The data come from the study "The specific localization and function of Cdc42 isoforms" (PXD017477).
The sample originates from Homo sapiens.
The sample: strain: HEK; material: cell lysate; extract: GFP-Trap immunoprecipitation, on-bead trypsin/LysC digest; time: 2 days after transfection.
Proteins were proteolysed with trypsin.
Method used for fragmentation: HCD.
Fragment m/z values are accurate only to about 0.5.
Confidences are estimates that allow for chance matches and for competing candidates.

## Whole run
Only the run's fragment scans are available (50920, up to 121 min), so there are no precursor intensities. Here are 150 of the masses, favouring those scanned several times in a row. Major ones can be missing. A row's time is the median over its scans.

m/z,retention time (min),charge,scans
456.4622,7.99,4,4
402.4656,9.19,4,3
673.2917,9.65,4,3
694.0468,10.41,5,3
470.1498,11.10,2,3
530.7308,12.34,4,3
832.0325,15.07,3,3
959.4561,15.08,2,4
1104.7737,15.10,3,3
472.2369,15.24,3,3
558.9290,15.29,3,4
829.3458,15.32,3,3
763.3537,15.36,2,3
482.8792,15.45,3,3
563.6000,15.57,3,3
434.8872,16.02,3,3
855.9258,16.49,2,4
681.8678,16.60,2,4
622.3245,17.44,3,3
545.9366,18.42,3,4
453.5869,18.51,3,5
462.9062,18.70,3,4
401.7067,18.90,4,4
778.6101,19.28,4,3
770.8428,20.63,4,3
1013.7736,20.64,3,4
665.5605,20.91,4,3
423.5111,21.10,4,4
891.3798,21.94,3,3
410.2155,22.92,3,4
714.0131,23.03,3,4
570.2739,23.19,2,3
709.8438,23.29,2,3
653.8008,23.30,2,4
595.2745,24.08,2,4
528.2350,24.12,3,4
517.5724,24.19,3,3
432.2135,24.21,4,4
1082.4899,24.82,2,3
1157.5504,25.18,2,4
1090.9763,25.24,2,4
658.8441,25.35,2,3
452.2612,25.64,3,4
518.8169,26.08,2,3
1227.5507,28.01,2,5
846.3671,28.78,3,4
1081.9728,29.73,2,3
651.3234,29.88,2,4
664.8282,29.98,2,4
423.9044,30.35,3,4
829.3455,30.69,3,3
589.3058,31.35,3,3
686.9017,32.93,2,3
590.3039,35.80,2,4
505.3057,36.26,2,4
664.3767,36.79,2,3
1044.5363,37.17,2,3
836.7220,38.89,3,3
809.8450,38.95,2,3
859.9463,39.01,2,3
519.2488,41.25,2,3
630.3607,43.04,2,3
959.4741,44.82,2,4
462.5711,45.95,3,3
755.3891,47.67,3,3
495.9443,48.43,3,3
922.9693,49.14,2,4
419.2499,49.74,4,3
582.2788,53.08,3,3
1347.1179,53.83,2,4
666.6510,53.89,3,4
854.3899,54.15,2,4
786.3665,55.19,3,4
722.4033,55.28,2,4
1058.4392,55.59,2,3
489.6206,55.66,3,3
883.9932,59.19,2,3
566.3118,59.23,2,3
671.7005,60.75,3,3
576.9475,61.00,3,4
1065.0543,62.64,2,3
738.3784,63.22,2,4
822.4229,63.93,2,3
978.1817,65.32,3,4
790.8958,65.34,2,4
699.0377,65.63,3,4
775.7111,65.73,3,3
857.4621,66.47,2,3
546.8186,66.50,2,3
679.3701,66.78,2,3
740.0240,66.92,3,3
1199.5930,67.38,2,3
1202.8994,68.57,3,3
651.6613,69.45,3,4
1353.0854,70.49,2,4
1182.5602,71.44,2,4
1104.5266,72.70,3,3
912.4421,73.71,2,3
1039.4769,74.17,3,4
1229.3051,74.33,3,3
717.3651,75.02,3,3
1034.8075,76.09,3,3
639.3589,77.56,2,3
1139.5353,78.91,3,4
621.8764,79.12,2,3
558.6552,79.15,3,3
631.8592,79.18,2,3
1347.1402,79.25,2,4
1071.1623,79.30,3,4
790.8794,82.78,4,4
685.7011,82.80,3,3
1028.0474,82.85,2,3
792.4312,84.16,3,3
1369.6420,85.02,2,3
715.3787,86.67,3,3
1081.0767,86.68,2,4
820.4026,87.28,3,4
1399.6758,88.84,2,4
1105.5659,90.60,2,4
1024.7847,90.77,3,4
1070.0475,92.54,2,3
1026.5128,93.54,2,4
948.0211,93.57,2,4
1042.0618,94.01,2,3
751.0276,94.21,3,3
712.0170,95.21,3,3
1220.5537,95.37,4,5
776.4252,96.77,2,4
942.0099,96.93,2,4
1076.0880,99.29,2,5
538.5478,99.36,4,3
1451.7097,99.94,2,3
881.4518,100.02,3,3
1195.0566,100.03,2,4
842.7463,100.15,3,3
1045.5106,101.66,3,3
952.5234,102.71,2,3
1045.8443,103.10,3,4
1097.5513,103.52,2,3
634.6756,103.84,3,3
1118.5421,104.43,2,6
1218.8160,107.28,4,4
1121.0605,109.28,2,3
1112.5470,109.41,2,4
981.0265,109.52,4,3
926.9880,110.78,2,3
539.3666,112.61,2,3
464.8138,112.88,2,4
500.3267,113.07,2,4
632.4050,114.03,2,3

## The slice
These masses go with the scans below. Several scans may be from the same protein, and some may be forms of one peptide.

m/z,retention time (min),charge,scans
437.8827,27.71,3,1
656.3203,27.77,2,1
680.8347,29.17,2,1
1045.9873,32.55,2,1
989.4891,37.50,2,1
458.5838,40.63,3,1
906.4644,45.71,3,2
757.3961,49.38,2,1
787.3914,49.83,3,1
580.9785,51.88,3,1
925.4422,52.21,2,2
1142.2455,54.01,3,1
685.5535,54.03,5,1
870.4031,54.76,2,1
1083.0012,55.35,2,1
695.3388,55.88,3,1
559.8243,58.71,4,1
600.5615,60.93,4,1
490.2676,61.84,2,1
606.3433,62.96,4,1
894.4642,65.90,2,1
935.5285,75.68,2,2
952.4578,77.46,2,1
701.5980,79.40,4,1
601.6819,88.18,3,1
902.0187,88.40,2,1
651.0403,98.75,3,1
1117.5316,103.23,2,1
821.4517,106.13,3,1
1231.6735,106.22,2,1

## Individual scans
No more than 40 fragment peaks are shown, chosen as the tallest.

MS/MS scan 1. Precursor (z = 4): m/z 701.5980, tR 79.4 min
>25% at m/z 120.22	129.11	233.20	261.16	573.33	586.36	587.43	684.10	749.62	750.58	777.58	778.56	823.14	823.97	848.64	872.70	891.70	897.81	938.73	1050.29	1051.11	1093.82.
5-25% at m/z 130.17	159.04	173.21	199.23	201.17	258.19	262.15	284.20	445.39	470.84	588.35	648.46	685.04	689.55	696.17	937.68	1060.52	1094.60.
Peptide: IFNDKSPEEVFMAIRNPLEWHCK
Assignment confidence: 90%
From: Neurofibromin (NF1, P21359)
Assignments:
y13++ 823.14
y12++ 749.62
a2 233.20
y17++ 1050.29
y22+++ 897.81
y21+++ 848.64
y18++ 1093.82
y11++ 684.10
y1-H2O 129.11
b2 261.16
imm. F 120.22
y4 573.33
y14++ 872.70
b9 1060.52
imm. W 159.04
y10++ 648.46

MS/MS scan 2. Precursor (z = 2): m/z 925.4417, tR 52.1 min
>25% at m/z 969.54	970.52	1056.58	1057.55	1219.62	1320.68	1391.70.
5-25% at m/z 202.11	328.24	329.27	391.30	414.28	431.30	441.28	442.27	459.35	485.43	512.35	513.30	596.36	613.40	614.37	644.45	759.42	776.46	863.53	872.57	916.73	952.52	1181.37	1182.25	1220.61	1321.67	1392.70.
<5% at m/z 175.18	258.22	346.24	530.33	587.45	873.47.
Peptide: SNSGLATYSPPMGPVSER
Assignment confidence: 99%
From: Neurofibromin (NF1, P21359)
Assignments:
y9 969.54
y10 1056.58
y9 isotope 970.52
y12 1320.68
y11 1219.62
y13 1391.70
y12 isotope 1321.67
y11 isotope 1220.61
y13 isotope 1392.70
y8 872.57
y9++ 485.43
y6 644.45
a5 431.30
b4-H2O 328.24
b9-H2O 863.53
b5-H2O 441.28
b6-H2O 512.35
b5 459.35
b2 202.11
p-H2O++ 916.73
b8-H2O 776.46
y9-NH3 952.52
b7-H2O 613.40
y3 391.30
y5 587.45
y1 175.18
b4 346.24
b6 530.33
y8 isotope 873.47

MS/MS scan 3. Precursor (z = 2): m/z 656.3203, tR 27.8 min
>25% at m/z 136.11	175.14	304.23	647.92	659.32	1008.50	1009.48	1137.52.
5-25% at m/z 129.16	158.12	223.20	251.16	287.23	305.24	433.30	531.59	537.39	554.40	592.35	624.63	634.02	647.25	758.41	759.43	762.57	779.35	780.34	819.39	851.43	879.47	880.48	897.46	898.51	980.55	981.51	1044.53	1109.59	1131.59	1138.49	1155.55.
Peptide: YSFRVPEEER
Assignment confidence: 99%
From: Serine/threonine-protein kinase MRCK alpha (CDC42BPA, Q5VT25)
Assignments:
y2 304.23
b8 1008.50
y1 175.14
y5 659.32
b8 isotope 1009.48
b9 1137.52
b7 879.47
y3 433.30
p-H2O++ 647.25
b9 isotope 1138.49
y6 758.41
b4 554.40
a8 980.55
b7 isotope 880.48
y2-NH3 287.23
y7-NH3 897.46
a7 851.43
y8-NH3 1044.53
y6 isotope 759.43
b4-NH3 537.39
b2 251.16
a2 223.20
y8++ 531.59
y9-NH3 1131.59
a9 1109.59
y1-NH3 158.12

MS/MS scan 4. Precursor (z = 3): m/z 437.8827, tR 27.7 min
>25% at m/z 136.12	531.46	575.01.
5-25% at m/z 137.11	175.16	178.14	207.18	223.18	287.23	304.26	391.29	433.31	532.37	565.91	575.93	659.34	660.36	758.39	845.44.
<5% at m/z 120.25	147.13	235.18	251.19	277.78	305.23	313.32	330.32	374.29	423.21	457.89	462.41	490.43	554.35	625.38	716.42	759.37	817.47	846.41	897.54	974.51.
The same neutral mass as scan 3, in a different charge state and at about the same time. The peaks in common include scan 3's b2, b4, y1, y2, y3, y5, y6 and y8++.
Peptide: YSFRVPEEER
Assignment confidence: 99%
From: Serine/threonine-protein kinase MRCK alpha (CDC42BPA, Q5VT25)
Assignments:
imm. Y 136.12
y9++ 575.01
y8++ 531.46
y2 304.26
y5 659.34
y1 175.16
a2 223.18
y6 758.39
y3 433.31
y9-H2O++ 565.91
y2-NH3 287.23
y5 isotope 660.36
y7++ 457.89
y5++ 330.32
b4 554.35
imm. F 120.25
b2 251.19
y6 isotope 759.37
b4++ 277.78

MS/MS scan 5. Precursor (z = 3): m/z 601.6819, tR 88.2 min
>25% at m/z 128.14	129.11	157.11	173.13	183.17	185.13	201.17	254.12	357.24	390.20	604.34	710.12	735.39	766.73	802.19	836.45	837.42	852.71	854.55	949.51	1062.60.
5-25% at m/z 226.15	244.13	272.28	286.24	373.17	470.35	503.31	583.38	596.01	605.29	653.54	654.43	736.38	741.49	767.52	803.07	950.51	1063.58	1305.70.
Peptide: VTAILDKLITMTINEK
Assignment confidence: 99%
From: Neurofibromin (NF1, P21359)
Assignments:
a2 173.13
y7 836.45
y14++ 802.19
b2 201.17
y8 949.51
b3-H2O 254.12
b2-H2O 183.17
y1-H2O 129.11
y5 604.34
y15++ 852.71
y9 1062.60
y3 390.20
y6 735.39
y7 isotope 837.42
y13++ 766.73
y12++ 710.12
a4 357.24
b8 854.55
y8 isotope 950.51
a3 244.13
a5 470.35
y4 503.31
y9 isotope 1063.58
y5 isotope 605.29
y11++ 653.54
y11 1305.70
b3 272.28
y3-NH3 373.17
y6 isotope 736.38
b7 741.49

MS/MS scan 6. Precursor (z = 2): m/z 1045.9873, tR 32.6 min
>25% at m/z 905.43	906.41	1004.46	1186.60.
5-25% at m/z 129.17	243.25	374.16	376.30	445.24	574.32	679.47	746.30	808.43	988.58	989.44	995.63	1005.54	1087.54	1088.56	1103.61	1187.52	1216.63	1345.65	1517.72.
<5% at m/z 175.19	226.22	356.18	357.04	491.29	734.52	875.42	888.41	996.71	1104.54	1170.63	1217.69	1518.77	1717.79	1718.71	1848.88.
Peptide: NKMAEGDELVVPETSDNSR
Assignment confidence: 99%
From: Serine/threonine-protein kinase MRCK alpha (CDC42BPA, Q5VT25)
Assignments:
y8 905.43
y9 1004.46
b11 1186.60
y8 isotope 906.41
y10 1103.61
b10 1087.54
b11 isotope 1187.52
b2 243.25
y9 isotope 1005.54
b9 988.58
b5 574.32
y14 1517.72
b10 isotope 1088.56
b3 374.16
b7 746.30
b4 445.24
y11 1216.63
y3 376.30
b9 isotope 989.44
y12 1345.65
y6 679.47
y7 808.43
b2-NH3 226.22
y14 isotope 1518.77
b8 875.42
y16 1717.79
y8-NH3 888.41
b3-H2O 356.18
y11 isotope 1217.69
y17 1848.88
y4 491.29
y1 175.19
y10 isotope 1104.54
y16 isotope 1718.71

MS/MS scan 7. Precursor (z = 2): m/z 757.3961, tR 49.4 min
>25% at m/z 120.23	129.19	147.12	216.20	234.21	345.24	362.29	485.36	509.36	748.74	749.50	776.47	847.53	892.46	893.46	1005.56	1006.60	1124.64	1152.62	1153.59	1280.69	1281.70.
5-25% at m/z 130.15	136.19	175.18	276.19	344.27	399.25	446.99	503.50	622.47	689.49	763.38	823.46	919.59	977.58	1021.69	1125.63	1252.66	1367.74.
Peptide: RQVLCYELFQSK
Assignment confidence: 90%
From: Serine/threonine-protein kinase MRCK alpha (CDC42BPA, Q5VT25)
Assignments:
b8 1005.56
b7 892.46
y2 234.21
b9 1152.62
b8 isotope 1006.60
p-H2O++ 748.74
imm. F 120.23
b10 1280.69
y3-NH3 345.24
b9 isotope 1153.59
a1 129.19
b7 isotope 893.46
y1 147.12
b10 isotope 1281.70
y3 362.29
y2-H2O 216.20
a9 1124.64
y4 509.36
y3-H2O 344.27
b6 763.38
b7++ 446.99
imm. Y 136.19
a8 977.58
b11 1367.74
y5 622.47
a10 1252.66
b8++ 503.50

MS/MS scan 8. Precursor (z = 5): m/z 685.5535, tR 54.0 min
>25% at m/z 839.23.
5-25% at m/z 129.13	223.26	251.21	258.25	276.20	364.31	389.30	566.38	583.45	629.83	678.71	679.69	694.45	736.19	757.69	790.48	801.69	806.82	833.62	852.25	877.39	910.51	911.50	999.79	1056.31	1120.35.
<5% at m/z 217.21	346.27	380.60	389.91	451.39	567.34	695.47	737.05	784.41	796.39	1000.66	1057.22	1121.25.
Peptide: HLLSDQTDPFNRSPLTMDQIRPNTELKEK
Assignment confidence: 99%
From: Ubiquitin conjugation factor E4 A (UBE4A, Q14139)
Assignments:
y21+++ 839.23
y14++ 852.25
b5 566.38
b2 251.21
y12++ 736.19
y1-H2O 129.13
y22+++ 877.39
y11++ 678.71
y13++ 801.69
b6 694.45
y20+++ 806.82
b8 910.51
b3 364.31
y2-H2O 258.25
y2 276.20
a2 223.26
b6 isotope 695.47
b5 isotope 567.34
b3-H2O 346.27
b4 451.39

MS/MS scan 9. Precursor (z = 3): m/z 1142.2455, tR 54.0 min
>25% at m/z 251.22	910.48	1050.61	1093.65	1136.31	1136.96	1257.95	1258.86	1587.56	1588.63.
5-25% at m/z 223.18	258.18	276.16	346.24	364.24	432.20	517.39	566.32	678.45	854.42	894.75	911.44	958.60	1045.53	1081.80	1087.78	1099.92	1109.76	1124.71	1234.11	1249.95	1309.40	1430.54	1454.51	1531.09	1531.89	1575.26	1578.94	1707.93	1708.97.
Peptide: HLLSDQTDPFN(deam)RSPLTMDQIRPNTELKEK
Assignment confidence: 30%
Alternatives: HLLSDQTDPFNR(cit)SPLTMDQIRPNTELKEK 20%; HLLSDQ(deam)TDPFNRSPLTMDQIRPNTELKEK 20%; HLLSDQTDPFNRSPLTMDQ(deam)IRPNTELKEK 10%
From: Ubiquitin conjugation factor E4 A (UBE4A, Q14139), if the peptide is right
Assignments (top candidate):
y21++ 1257.95
b2 251.22
b8 910.48
y27++ 1587.56
b28+++ 1093.65
b27+++ 1050.61
a2 223.18
b19++ 1099.92
b5 566.32
b8 isotope 911.44
y26++ 1531.09
b27++ 1575.26
y11++ 678.45
y24++ 1430.54
b3-H2O 346.24
y4 517.39
y2 276.16
b21++ 1234.11
b25++ 1454.51
y2-H2O 258.18
y27-H2O++ 1578.94
y8 958.60
b3 364.24

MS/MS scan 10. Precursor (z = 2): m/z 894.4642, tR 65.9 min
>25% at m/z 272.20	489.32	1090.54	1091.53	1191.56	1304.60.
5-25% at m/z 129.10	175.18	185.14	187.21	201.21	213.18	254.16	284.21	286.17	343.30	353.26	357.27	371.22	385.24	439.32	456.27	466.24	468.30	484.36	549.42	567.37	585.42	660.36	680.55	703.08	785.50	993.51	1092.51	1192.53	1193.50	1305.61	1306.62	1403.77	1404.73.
Peptide: LSALVLTPSMDGNPASSK
Assignment confidence: 99%
From: Tetratricopeptide repeat protein 28 (TTC28, Q96AY4)
Assignments:
y11 1090.54
y11 isotope 1091.53
y12 1191.56
y13 1304.60
b3 272.20
y5 489.32
b3-H2O 254.16
b4 385.24
b5 484.36
y12 isotope 1192.53
y13 isotope 1305.61
y7 660.36
y14 1403.77
b5-H2O 466.24
a4 357.27
a5 456.27
y14 isotope 1404.73
y1-H2O 129.10
b2 201.21
y6-H2O 585.42
y10 993.51
y16-H2O++ 785.50
b7-H2O 680.55

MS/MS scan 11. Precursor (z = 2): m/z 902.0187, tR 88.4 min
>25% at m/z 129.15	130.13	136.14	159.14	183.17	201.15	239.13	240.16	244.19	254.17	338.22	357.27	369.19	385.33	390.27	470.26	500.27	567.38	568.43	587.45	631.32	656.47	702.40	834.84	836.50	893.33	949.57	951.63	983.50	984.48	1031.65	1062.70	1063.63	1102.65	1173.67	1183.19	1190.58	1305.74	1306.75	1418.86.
Same neutral mass as scan 5, at another charge and at about the same time. Recurring here: scan 5's b2, y3, y7, y8, y9 and y11.
Peptide: VTAILDKLITMTINEK
Assignment confidence: 99%
From: Neurofibromin (NF1, P21359)
Assignments:
y1-H2O 129.15
b3-H2O 254.17
y9 1062.70
y7 836.50
y11 1305.74
y3 390.27
b4 385.33
y12 1418.86
y8 949.57
p-H2O++ 893.33
a4 357.27
a3 244.19
b2 201.15
b2-H2O 183.17
y10 1190.58
y9 isotope 1063.63
y11 isotope 1306.75

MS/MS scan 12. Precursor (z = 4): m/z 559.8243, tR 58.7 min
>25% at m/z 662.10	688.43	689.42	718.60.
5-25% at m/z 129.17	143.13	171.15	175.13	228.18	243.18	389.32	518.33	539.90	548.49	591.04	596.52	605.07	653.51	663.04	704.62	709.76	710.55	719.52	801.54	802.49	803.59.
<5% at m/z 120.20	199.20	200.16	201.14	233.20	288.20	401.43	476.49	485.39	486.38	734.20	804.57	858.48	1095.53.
Peptide: KVRPLNNEGSLNLLGLETIR
Assignment confidence: 99%
From: Serine/threonine-protein kinase MRCK alpha (CDC42BPA, Q5VT25)
Assignments:
y6 688.43
b12++ 662.10
y6 isotope 689.42
b13++ 718.60
y4 518.33
b11++ 605.07
b10++ 548.49
y7 801.54
y3 389.32
y7 isotope 802.49
b13-H2O++ or b13-NH3++ 709.76
y1 175.13
b2 228.18
y7++ 401.43
b10 1095.53
b8++ 476.49
y2 288.20

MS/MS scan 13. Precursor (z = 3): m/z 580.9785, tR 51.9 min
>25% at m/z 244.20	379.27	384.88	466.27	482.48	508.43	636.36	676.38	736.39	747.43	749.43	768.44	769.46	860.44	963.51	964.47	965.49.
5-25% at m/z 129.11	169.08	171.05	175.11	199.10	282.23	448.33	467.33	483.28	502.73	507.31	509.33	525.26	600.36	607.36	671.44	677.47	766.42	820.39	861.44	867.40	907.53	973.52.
Peptide: GLDKETCLIPAVQEPK
Assignment confidence: 90%
From: Ubiquitin conjugation factor E4 A (UBE4A, Q14139)
Assignments:
y7 768.44
y7++ 384.88
b8 860.44
y7 isotope 769.46
y2 244.20
b14++ 749.43
b7 747.43
y1-H2O 129.11
b8 isotope 861.44
b5-H2O 525.26
b2 171.05
y6 671.44
y5 600.36
b9 973.52

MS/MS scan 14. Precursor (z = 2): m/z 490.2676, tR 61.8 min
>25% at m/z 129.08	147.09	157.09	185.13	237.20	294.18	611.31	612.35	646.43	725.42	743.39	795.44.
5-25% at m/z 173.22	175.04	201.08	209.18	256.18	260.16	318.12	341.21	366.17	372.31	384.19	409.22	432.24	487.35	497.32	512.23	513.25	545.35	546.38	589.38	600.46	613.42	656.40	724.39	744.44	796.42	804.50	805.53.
Peptide: ALAIVCDFK
Assignment confidence: 90%
From: Serine/threonine-protein kinase MRCK alpha (CDC42BPA, Q5VT25)
Assignments:
a2 157.09
b2 185.13
y7 795.44
y1 147.09
y5 611.31
y2 294.18
y1-H2O 129.08
y7 isotope 796.42
y6 724.39
b3 256.18
y4 512.23
y3 409.22
y4 isotope 513.25

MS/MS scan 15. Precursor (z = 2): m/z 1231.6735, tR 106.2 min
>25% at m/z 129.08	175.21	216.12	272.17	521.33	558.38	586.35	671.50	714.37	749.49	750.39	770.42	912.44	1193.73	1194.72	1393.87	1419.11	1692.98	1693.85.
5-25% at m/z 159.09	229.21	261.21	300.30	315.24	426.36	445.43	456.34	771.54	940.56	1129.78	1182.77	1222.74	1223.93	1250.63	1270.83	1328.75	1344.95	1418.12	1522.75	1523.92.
Peptide: TNVKDLVGLELSPALYPMLFNK
Assignment confidence: 99%
From: Neurofibromin (NF1, P21359)
Assignments:
y6 749.49
b7 770.42
b5 558.38
b2 216.12
y6 isotope 750.39
y10 1193.73
y1-H2O 129.08
b6 671.50
y7 912.44
y15 1692.98
y12 1393.87
y15 isotope 1693.85
y4 521.33
p-H2O++ 1222.74
y2 261.21
b9 940.56
b11 1182.77
y13 isotope 1523.92
b3 315.24
b7 isotope 771.54
y13 1522.75
b4-NH3 426.36

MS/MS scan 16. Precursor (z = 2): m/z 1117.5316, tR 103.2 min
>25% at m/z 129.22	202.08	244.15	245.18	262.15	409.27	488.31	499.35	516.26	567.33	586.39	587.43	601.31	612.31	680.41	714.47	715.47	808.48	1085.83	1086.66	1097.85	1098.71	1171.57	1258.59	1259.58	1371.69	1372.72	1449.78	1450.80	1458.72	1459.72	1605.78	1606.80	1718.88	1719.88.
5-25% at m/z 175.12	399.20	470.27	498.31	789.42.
Peptide: NSASGVLFSLSCNNFNAVFSR
Assignment confidence: 90%
From: Neurofibromin (NF1, P21359)
Assignments:
y11 1258.59
y13 1458.72
y2-H2O 244.15
y13 isotope 1459.72
y3 409.27
y11 isotope 1259.58
y14 1605.78
y14 isotope 1606.80
y10++ 586.39
y12 1371.69
b6 516.26
y15 1718.88
y10 1171.57
b7-NH3 612.31
y15 isotope 1719.88
a6 488.31
b6-NH3 499.35
b2 202.08
y12 isotope 1372.72
a7 601.31
y2 262.15
b6-H2O 498.31
y1 175.12
b5-H2O 399.20

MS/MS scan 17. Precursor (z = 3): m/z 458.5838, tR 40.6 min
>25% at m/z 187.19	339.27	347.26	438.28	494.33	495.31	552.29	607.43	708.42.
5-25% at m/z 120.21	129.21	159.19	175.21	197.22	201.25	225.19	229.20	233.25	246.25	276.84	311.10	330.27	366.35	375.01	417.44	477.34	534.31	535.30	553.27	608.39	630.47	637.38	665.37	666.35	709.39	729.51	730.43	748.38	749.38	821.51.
Peptide: SALILCYGHVAAR
Assignment confidence: 90%
Alternatives: HSNVNLTIFTAR with an M+1 precursor 5%
From: Maestro heat-like repeat-containing protein family member 1 (MROH1, Q8NDA8)
Assignments (top candidate):
y10++ 552.29
y1 175.21
b2 159.19
y2-NH3 229.20
y2 246.25
b8 821.51

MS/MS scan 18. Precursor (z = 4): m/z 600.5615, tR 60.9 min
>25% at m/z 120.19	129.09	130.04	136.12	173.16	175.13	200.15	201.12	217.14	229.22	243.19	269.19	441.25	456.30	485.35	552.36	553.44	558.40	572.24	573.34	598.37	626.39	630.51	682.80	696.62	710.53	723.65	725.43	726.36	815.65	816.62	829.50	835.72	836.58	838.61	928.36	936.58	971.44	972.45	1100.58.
Peptide: ICLAQNSPSTFHYVLVNSLHR
Assignment confidence: 90%
From: Neurofibromin (NF1, P21359)
Assignments:
y14++ 835.72
b2 217.14
imm. F 120.19
y1 175.13
y5 626.39
imm. Y 136.12
y9 1100.58
y6 725.43
b13-NH3++ 723.65
y7 838.61
y11-H2O+++ 456.30

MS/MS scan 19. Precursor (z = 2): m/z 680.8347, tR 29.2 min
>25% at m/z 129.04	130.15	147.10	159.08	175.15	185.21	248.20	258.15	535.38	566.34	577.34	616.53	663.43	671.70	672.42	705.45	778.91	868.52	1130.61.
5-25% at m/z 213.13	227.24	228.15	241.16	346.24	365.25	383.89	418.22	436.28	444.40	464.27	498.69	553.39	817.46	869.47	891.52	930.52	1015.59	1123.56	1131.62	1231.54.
Peptide: ETDFYKLSETK
Assignment confidence: 99%
From: Serine/threonine-protein kinase MRCK alpha (CDC42BPA, Q5VT25)
Assignments:
p-H2O++ 671.70
y1-H2O 129.04
y2 248.20
y9 1130.61
y7 868.52
y1 147.10
y6 705.45
y10++ 616.53
y5 577.34
y7 isotope 869.47
y9 isotope 1131.62
b2-H2O 213.13
y4 464.27
b3 346.24
y8 1015.59
y10 1231.54

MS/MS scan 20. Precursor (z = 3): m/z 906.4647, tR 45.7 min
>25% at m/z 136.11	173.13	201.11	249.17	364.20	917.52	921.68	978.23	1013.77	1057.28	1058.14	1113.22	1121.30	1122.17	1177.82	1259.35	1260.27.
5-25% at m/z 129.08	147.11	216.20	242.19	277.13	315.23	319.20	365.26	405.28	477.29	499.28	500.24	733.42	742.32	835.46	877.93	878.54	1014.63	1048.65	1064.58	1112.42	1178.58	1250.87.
Peptide: TVYLQSALSSSTSAEKFPSPHPSPAK
Assignment confidence: 99%
From: Etoposide-induced protein 2.4 homolog (EI24, O14681)
Assignments:
y21++ 1057.28
a2 173.13
y22++ 1121.30
y24++ 1259.35
b2 201.11
b3 364.20
imm. Y 136.11
y23++ 1177.82
y19++ 978.23
y18++ 921.68
y20++ 1013.77
y9 917.52
y5 499.28
y10 1064.58
y3 315.23
b4 477.29
b3 isotope 365.26
y1-H2O 129.08
b24++ 1250.87
y17++ 877.93
y5 isotope 500.24
y7 733.42
y1 147.11

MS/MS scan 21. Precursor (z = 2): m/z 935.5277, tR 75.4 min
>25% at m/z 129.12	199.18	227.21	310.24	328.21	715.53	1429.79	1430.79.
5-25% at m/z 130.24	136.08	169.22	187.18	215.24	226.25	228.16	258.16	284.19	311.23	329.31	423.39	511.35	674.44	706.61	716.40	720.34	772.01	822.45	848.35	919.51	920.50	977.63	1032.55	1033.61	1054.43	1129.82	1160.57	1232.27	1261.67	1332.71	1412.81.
Peptide: IITIPATQLAQCQLQTK
Assignment confidence: 90%
From: Isoform 2 of ETS-related transcription factor Elf-2 (ELF2, Q15723-2) (or a close relative)
Assignments:
y13 1429.79
b3-H2O 310.24
y13 isotope 1430.79
b3 328.21
b2 227.21
y13++ 715.53
a2 199.18
y1-H2O 129.12
y8 919.51
b4-H2O 423.39
y13-H2O++ 706.61
y9 1032.55
y9 isotope 1033.61
y10 1160.57
y15++ 822.45
y7 848.35
y14++ 772.01
y11 1261.67
y8 isotope 920.50
y12 1332.71
y6 720.34
y13-NH3 1412.81

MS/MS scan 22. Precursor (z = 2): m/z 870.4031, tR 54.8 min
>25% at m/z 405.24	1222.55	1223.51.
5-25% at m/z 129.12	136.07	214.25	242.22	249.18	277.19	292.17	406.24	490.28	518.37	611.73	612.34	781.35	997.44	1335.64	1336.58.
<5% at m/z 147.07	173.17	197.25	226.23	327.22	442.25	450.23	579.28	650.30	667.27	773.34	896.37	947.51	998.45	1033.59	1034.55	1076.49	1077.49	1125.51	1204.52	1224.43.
Peptide: LYQIPQTDMAECAEK
Assignment confidence: 90%
From: Neurofibromin (NF1, P21359)
Assignments:
y11 1222.55
b3 405.24
y11 isotope 1223.51
b2 277.19
a2 249.18
b3 isotope 406.24
y11++ 611.73
imm. Y 136.07
y12 1335.64
y9 997.44
y12 isotope 1336.58
b4 518.37
y7 781.35
y1-H2O 129.12
y11-H2O 1204.52
y8 896.37
y6 650.30
y1 147.07
y4 450.23
y9 isotope 998.45
y10 1125.51
y5 579.28

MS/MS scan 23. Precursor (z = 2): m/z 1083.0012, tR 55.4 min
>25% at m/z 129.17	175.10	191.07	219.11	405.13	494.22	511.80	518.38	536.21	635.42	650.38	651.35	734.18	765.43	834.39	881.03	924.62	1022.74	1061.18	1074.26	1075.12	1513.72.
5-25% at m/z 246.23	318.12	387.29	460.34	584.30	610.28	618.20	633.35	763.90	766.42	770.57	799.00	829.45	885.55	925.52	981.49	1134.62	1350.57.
Peptide: AFVSMVYSEEGAEDRTFAR
Assignment confidence: 99%
From: Structural maintenance of chromosomes protein 1A (SMC1A, Q14683)
Assignments:
p-H2O++ 1074.26
y5 650.38
y1 175.10
b2 219.11
y5 isotope 651.35
b6 635.42
b4 405.13
y9 1022.74
y4 494.22
b5 536.21
y16++ 924.62
y6 765.43
y9++ 511.80
y15++ 881.03
a2 191.07
b5-H2O 518.38
b3 318.12
y12-NH3 1350.57
b8 885.55
y5-NH3 633.35
b4-H2O 387.29
y6 isotope 766.42
y2 246.23

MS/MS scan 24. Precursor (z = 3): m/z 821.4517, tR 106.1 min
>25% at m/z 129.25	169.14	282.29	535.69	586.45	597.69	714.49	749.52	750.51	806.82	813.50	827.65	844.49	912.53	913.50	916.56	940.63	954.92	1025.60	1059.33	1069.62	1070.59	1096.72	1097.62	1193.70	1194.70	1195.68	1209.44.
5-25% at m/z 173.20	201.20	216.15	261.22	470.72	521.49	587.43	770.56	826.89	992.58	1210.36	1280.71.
The same neutral mass as scan 15, in a different charge state and at about the same time. The peaks in common include that scan's b2, b7, b9, y2, y4, y6, y7 and y10.
Peptide: TNVKDLVGLELSPALYPMLFNK
Assignment confidence: 99%
From: Neurofibromin (NF1, P21359)
Assignments:
y10 1193.70
y6 749.52
y10 isotope 1194.70
b10 1069.62
y7 912.53
b8 827.65
y6 isotope 750.51
y10++ 597.69
b10++ 535.69
y7 isotope 913.50
b10 isotope 1070.59
y1-H2O 129.25
b9 940.63
y9 1096.72
y8 1025.60
b7 770.56
y2 261.22
y11 1280.71
b2 216.15
b9++ 470.72
y4 521.49

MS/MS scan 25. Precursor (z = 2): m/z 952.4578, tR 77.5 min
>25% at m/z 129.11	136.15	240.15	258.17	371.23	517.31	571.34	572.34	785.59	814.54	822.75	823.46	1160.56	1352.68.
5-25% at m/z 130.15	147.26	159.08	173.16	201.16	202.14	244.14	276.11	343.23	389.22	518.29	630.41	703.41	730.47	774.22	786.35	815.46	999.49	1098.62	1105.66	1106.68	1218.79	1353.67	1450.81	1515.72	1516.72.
Peptide: SSTIYSNSAESFLPGICK
Assignment confidence: 90%
From: Kinesin-like protein KIF14 (KIF14, Q15058)
Assignments:
y5 517.31
b3-H2O 258.17
y1-H2O 129.11
b8-NH3 823.46
imm. Y 136.15
b4-H2O 371.23
y13 1352.68
y5 isotope 518.29
b4 389.22
y1 147.26
y6 630.41
y14 1515.72
y13 isotope 1353.67
b3 276.11
y14 isotope 1516.72

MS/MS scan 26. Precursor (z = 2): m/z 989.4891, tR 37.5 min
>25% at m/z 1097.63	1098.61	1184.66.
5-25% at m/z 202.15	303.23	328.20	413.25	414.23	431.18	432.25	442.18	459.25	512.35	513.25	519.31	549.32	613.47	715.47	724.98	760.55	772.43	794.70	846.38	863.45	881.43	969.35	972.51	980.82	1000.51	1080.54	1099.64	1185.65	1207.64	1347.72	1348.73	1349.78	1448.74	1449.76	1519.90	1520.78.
Compared with scan 2, this peptide measures about 128.09 Da heavier. Recurring here: that scan's b2 and b5. Shifted by that mass: that scan's y1 to 303.23 (y2 here), y3 to 519.31 (y4 here), y5 to 715.47 (y6 here), y6 to 772.43 (y7 here), y8 to 1000.51 (y9 here).
Peptide: SNSGLATYSPPMGPVSERK
Assignment confidence: 99%
From: Neurofibromin (NF1, P21359)
Assignments:
y10 1097.63
y10 isotope 1098.61
y11 1184.66
y12 1347.72
y11 isotope 1185.65
y13 1448.74
y12 isotope 1348.73
p-H2O++ 980.82
y13 isotope 1449.76
y9 1000.51
b7-H2O 613.47
y14 1519.90
y14 isotope 1520.78
y14++ 760.55
b9 881.43
y7 772.43
b9-H2O 863.45
b6-NH3 513.25
b5-NH3 442.18
b6-H2O 512.35
b2 202.15
y13++ 724.98
b5 459.25
y10-NH3 1080.54
y10++ 549.32
y4 519.31
y6 715.47
y2 303.23
y3-H2O 414.23
a5 431.18
b4-H2O 328.20
y3 432.25

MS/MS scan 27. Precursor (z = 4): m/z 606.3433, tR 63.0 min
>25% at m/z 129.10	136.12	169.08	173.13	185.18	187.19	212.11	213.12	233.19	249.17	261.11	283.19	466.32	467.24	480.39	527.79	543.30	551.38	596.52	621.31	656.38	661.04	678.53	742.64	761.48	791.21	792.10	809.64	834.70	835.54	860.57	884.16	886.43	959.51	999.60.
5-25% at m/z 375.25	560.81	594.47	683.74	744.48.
Peptide: FINPAIVSPYEAGILDKKPPPR
Assignment confidence: 99%
From: Neurofibromin (NF1, P21359)
Assignments:
y14++ 791.21
a2 233.19
y4 466.32
y15++ 834.70
y3++ 185.18
y12++ 661.04
imm. Y 136.12
y14+++ 527.79
y16++ 884.16
b6 656.38
y11++ 596.52
b5 543.30
y4 isotope 467.24
b2 261.11
y13++ 742.64
y5 594.47
y19+++ 683.74
y10++ 560.81
b3 375.25

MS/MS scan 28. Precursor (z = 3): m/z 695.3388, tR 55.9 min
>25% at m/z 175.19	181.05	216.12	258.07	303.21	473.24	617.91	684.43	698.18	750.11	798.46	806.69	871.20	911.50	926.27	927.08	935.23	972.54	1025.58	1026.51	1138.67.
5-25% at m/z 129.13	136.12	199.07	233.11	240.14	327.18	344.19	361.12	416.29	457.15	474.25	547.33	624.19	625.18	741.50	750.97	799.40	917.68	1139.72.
Peptide: SQQEICEQLNINHMIQR
Assignment confidence: 90%
From: Ubiquitin conjugation factor E4 A (UBE4A, Q14139)
Assignments:
b2 216.12
y12++ 750.11
y6 798.46
y13++ 806.69
y15++ 935.23
y14++ 871.20
y8 1025.58
y8 isotope 1026.51
y11++ 698.18
y2 303.21
y1 175.19
y9 1138.67
b4 473.24
y5 684.43
y7 911.50
y4 547.33
b3 344.19
y3 416.29
y9 isotope 1139.72
y6 isotope 799.40
b3-NH3 327.18
b2-NH3 199.07

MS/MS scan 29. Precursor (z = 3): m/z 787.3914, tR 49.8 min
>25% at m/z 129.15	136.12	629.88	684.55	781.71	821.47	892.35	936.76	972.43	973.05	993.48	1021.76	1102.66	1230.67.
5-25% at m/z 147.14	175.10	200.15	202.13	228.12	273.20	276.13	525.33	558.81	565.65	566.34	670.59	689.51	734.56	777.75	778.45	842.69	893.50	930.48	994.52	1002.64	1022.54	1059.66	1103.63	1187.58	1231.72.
Peptide: RGPLTWYLDGAHTASSAQACVR
Assignment confidence: 90%
From: Folylpolyglutamate synthase, mitochondrial (FPGS, Q05932)
Assignments:
p-H2O+++ 781.71
y10 993.48
y9 892.35
imm. Y 136.12
y8 821.47
b11 1230.67
a1 129.15
y13++ 629.88
b12++ 684.55
b9 or y21++ 1102.66
y1 175.10
b5 525.33
y10 isotope 994.52
b11 isotope 1231.72
y11++ 565.65
y9 isotope 893.50

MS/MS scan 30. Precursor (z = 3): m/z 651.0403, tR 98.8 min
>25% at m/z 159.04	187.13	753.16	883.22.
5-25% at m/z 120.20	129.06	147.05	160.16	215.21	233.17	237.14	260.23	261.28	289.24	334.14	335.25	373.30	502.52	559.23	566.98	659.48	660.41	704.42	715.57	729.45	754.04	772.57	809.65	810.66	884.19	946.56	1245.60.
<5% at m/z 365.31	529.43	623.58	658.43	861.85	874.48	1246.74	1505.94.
Peptide: SVFIPYRESVLTWLLK
Assignment confidence: 99%
From: Kinesin-like protein KIF14 (KIF14, Q15058)
Assignments:
imm. W 159.04
y12++ 753.16
y14++ 883.22
b2 187.13
b3 334.14
y13++ 809.65
imm. F 120.20
y2 260.23
y1 147.05
y1-H2O 129.06
y4 559.23
y11++ 704.42
y12+++ 502.52
y3 373.30
y5 660.41

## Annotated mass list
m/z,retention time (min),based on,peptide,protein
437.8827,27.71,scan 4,YSFRVPEEER,CDC42BPA
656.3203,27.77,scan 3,YSFRVPEEER,CDC42BPA
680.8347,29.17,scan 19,ETDFYKLSETK,CDC42BPA
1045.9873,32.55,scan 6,NKMAEGDELVVPETSDNSR,CDC42BPA
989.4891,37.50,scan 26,SNSGLATYSPPMGPVSERK,NF1
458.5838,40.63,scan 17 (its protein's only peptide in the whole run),SALILCYGHVAAR,MROH1 (rests on one peptide)
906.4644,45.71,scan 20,TVYLQSALSSSTSAEKFPSPHPSPAK,EI24
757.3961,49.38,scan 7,RQVLCYELFQSK,CDC42BPA
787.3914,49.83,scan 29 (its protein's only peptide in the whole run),RGPLTWYLDGAHTASSAQACVR,FPGS (rests on one peptide)
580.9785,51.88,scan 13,GLDKETCLIPAVQEPK,UBE4A
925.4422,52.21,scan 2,SNSGLATYSPPMGPVSER,NF1
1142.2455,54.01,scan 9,HLLSDQTDPFN(deam)RSPLTMDQIRPNTELKEK (only a guess),"UBE4A, if the peptide is right"
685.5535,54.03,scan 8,HLLSDQTDPFNRSPLTMDQIRPNTELKEK,UBE4A
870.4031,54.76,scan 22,LYQIPQTDMAECAEK,NF1
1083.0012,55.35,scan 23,AFVSMVYSEEGAEDRTFAR,SMC1A
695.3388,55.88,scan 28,SQQEICEQLNINHMIQR,UBE4A
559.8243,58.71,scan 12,KVRPLNNEGSLNLLGLETIR,CDC42BPA
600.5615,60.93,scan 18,ICLAQNSPSTFHYVLVNSLHR,NF1
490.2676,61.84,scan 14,ALAIVCDFK,CDC42BPA
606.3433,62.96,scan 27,FINPAIVSPYEAGILDKKPPPR,NF1
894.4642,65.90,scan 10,LSALVLTPSMDGNPASSK,TTC28
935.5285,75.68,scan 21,IITIPATQLAQCQLQTK,ELF2 (or a close relative)
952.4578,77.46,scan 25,SSTIYSNSAESFLPGICK,KIF14
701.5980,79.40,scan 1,IFNDKSPEEVFMAIRNPLEWHCK,NF1
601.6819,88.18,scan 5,VTAILDKLITMTINEK,NF1
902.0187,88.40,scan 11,VTAILDKLITMTINEK,NF1
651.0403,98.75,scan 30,SVFIPYRESVLTWLLK,KIF14
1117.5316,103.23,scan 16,NSASGVLFSLSCNNFNAVFSR,NF1
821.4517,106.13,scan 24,TNVKDLVGLELSPALYPMLFNK,NF1
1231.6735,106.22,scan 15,TNVKDLVGLELSPALYPMLFNK,NF1

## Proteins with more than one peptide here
- Scans 1, 2, 5, 11, 15, 16, 18, 22, 24, 26 and 27: 9 peptides of Neurofibromin (NF1, P21359). These scans cover residues 136-156, 234-248, 396-416, 856-874, 915-936, 1413-1434, 1971-1986 and 2350-2372 of its 2839 residues.
- Scans 3, 4, 6, 7, 12, 14 and 19: 6 peptides of Serine/threonine-protein kinase MRCK alpha (CDC42BPA, Q5VT25). These scans cover residues 1104-1112, 1302-1312, 1336-1347, 1488-1507, 1513-1531 and 1544-1553 of its 1732 residues.
- Scans 8, 13 and 28: 3 peptides of Ubiquitin conjugation factor E4 A (UBE4A, Q14139). These scans cover residues 74-90, 484-499 and 1022-1050 of its 1066 residues. Scan 9 may belong here too.
- Scans 25 and 30: 2 peptides of Kinesin-like protein KIF14 (KIF14, Q15058). These scans cover residues 648-663 and 1226-1243 of its 1648 residues.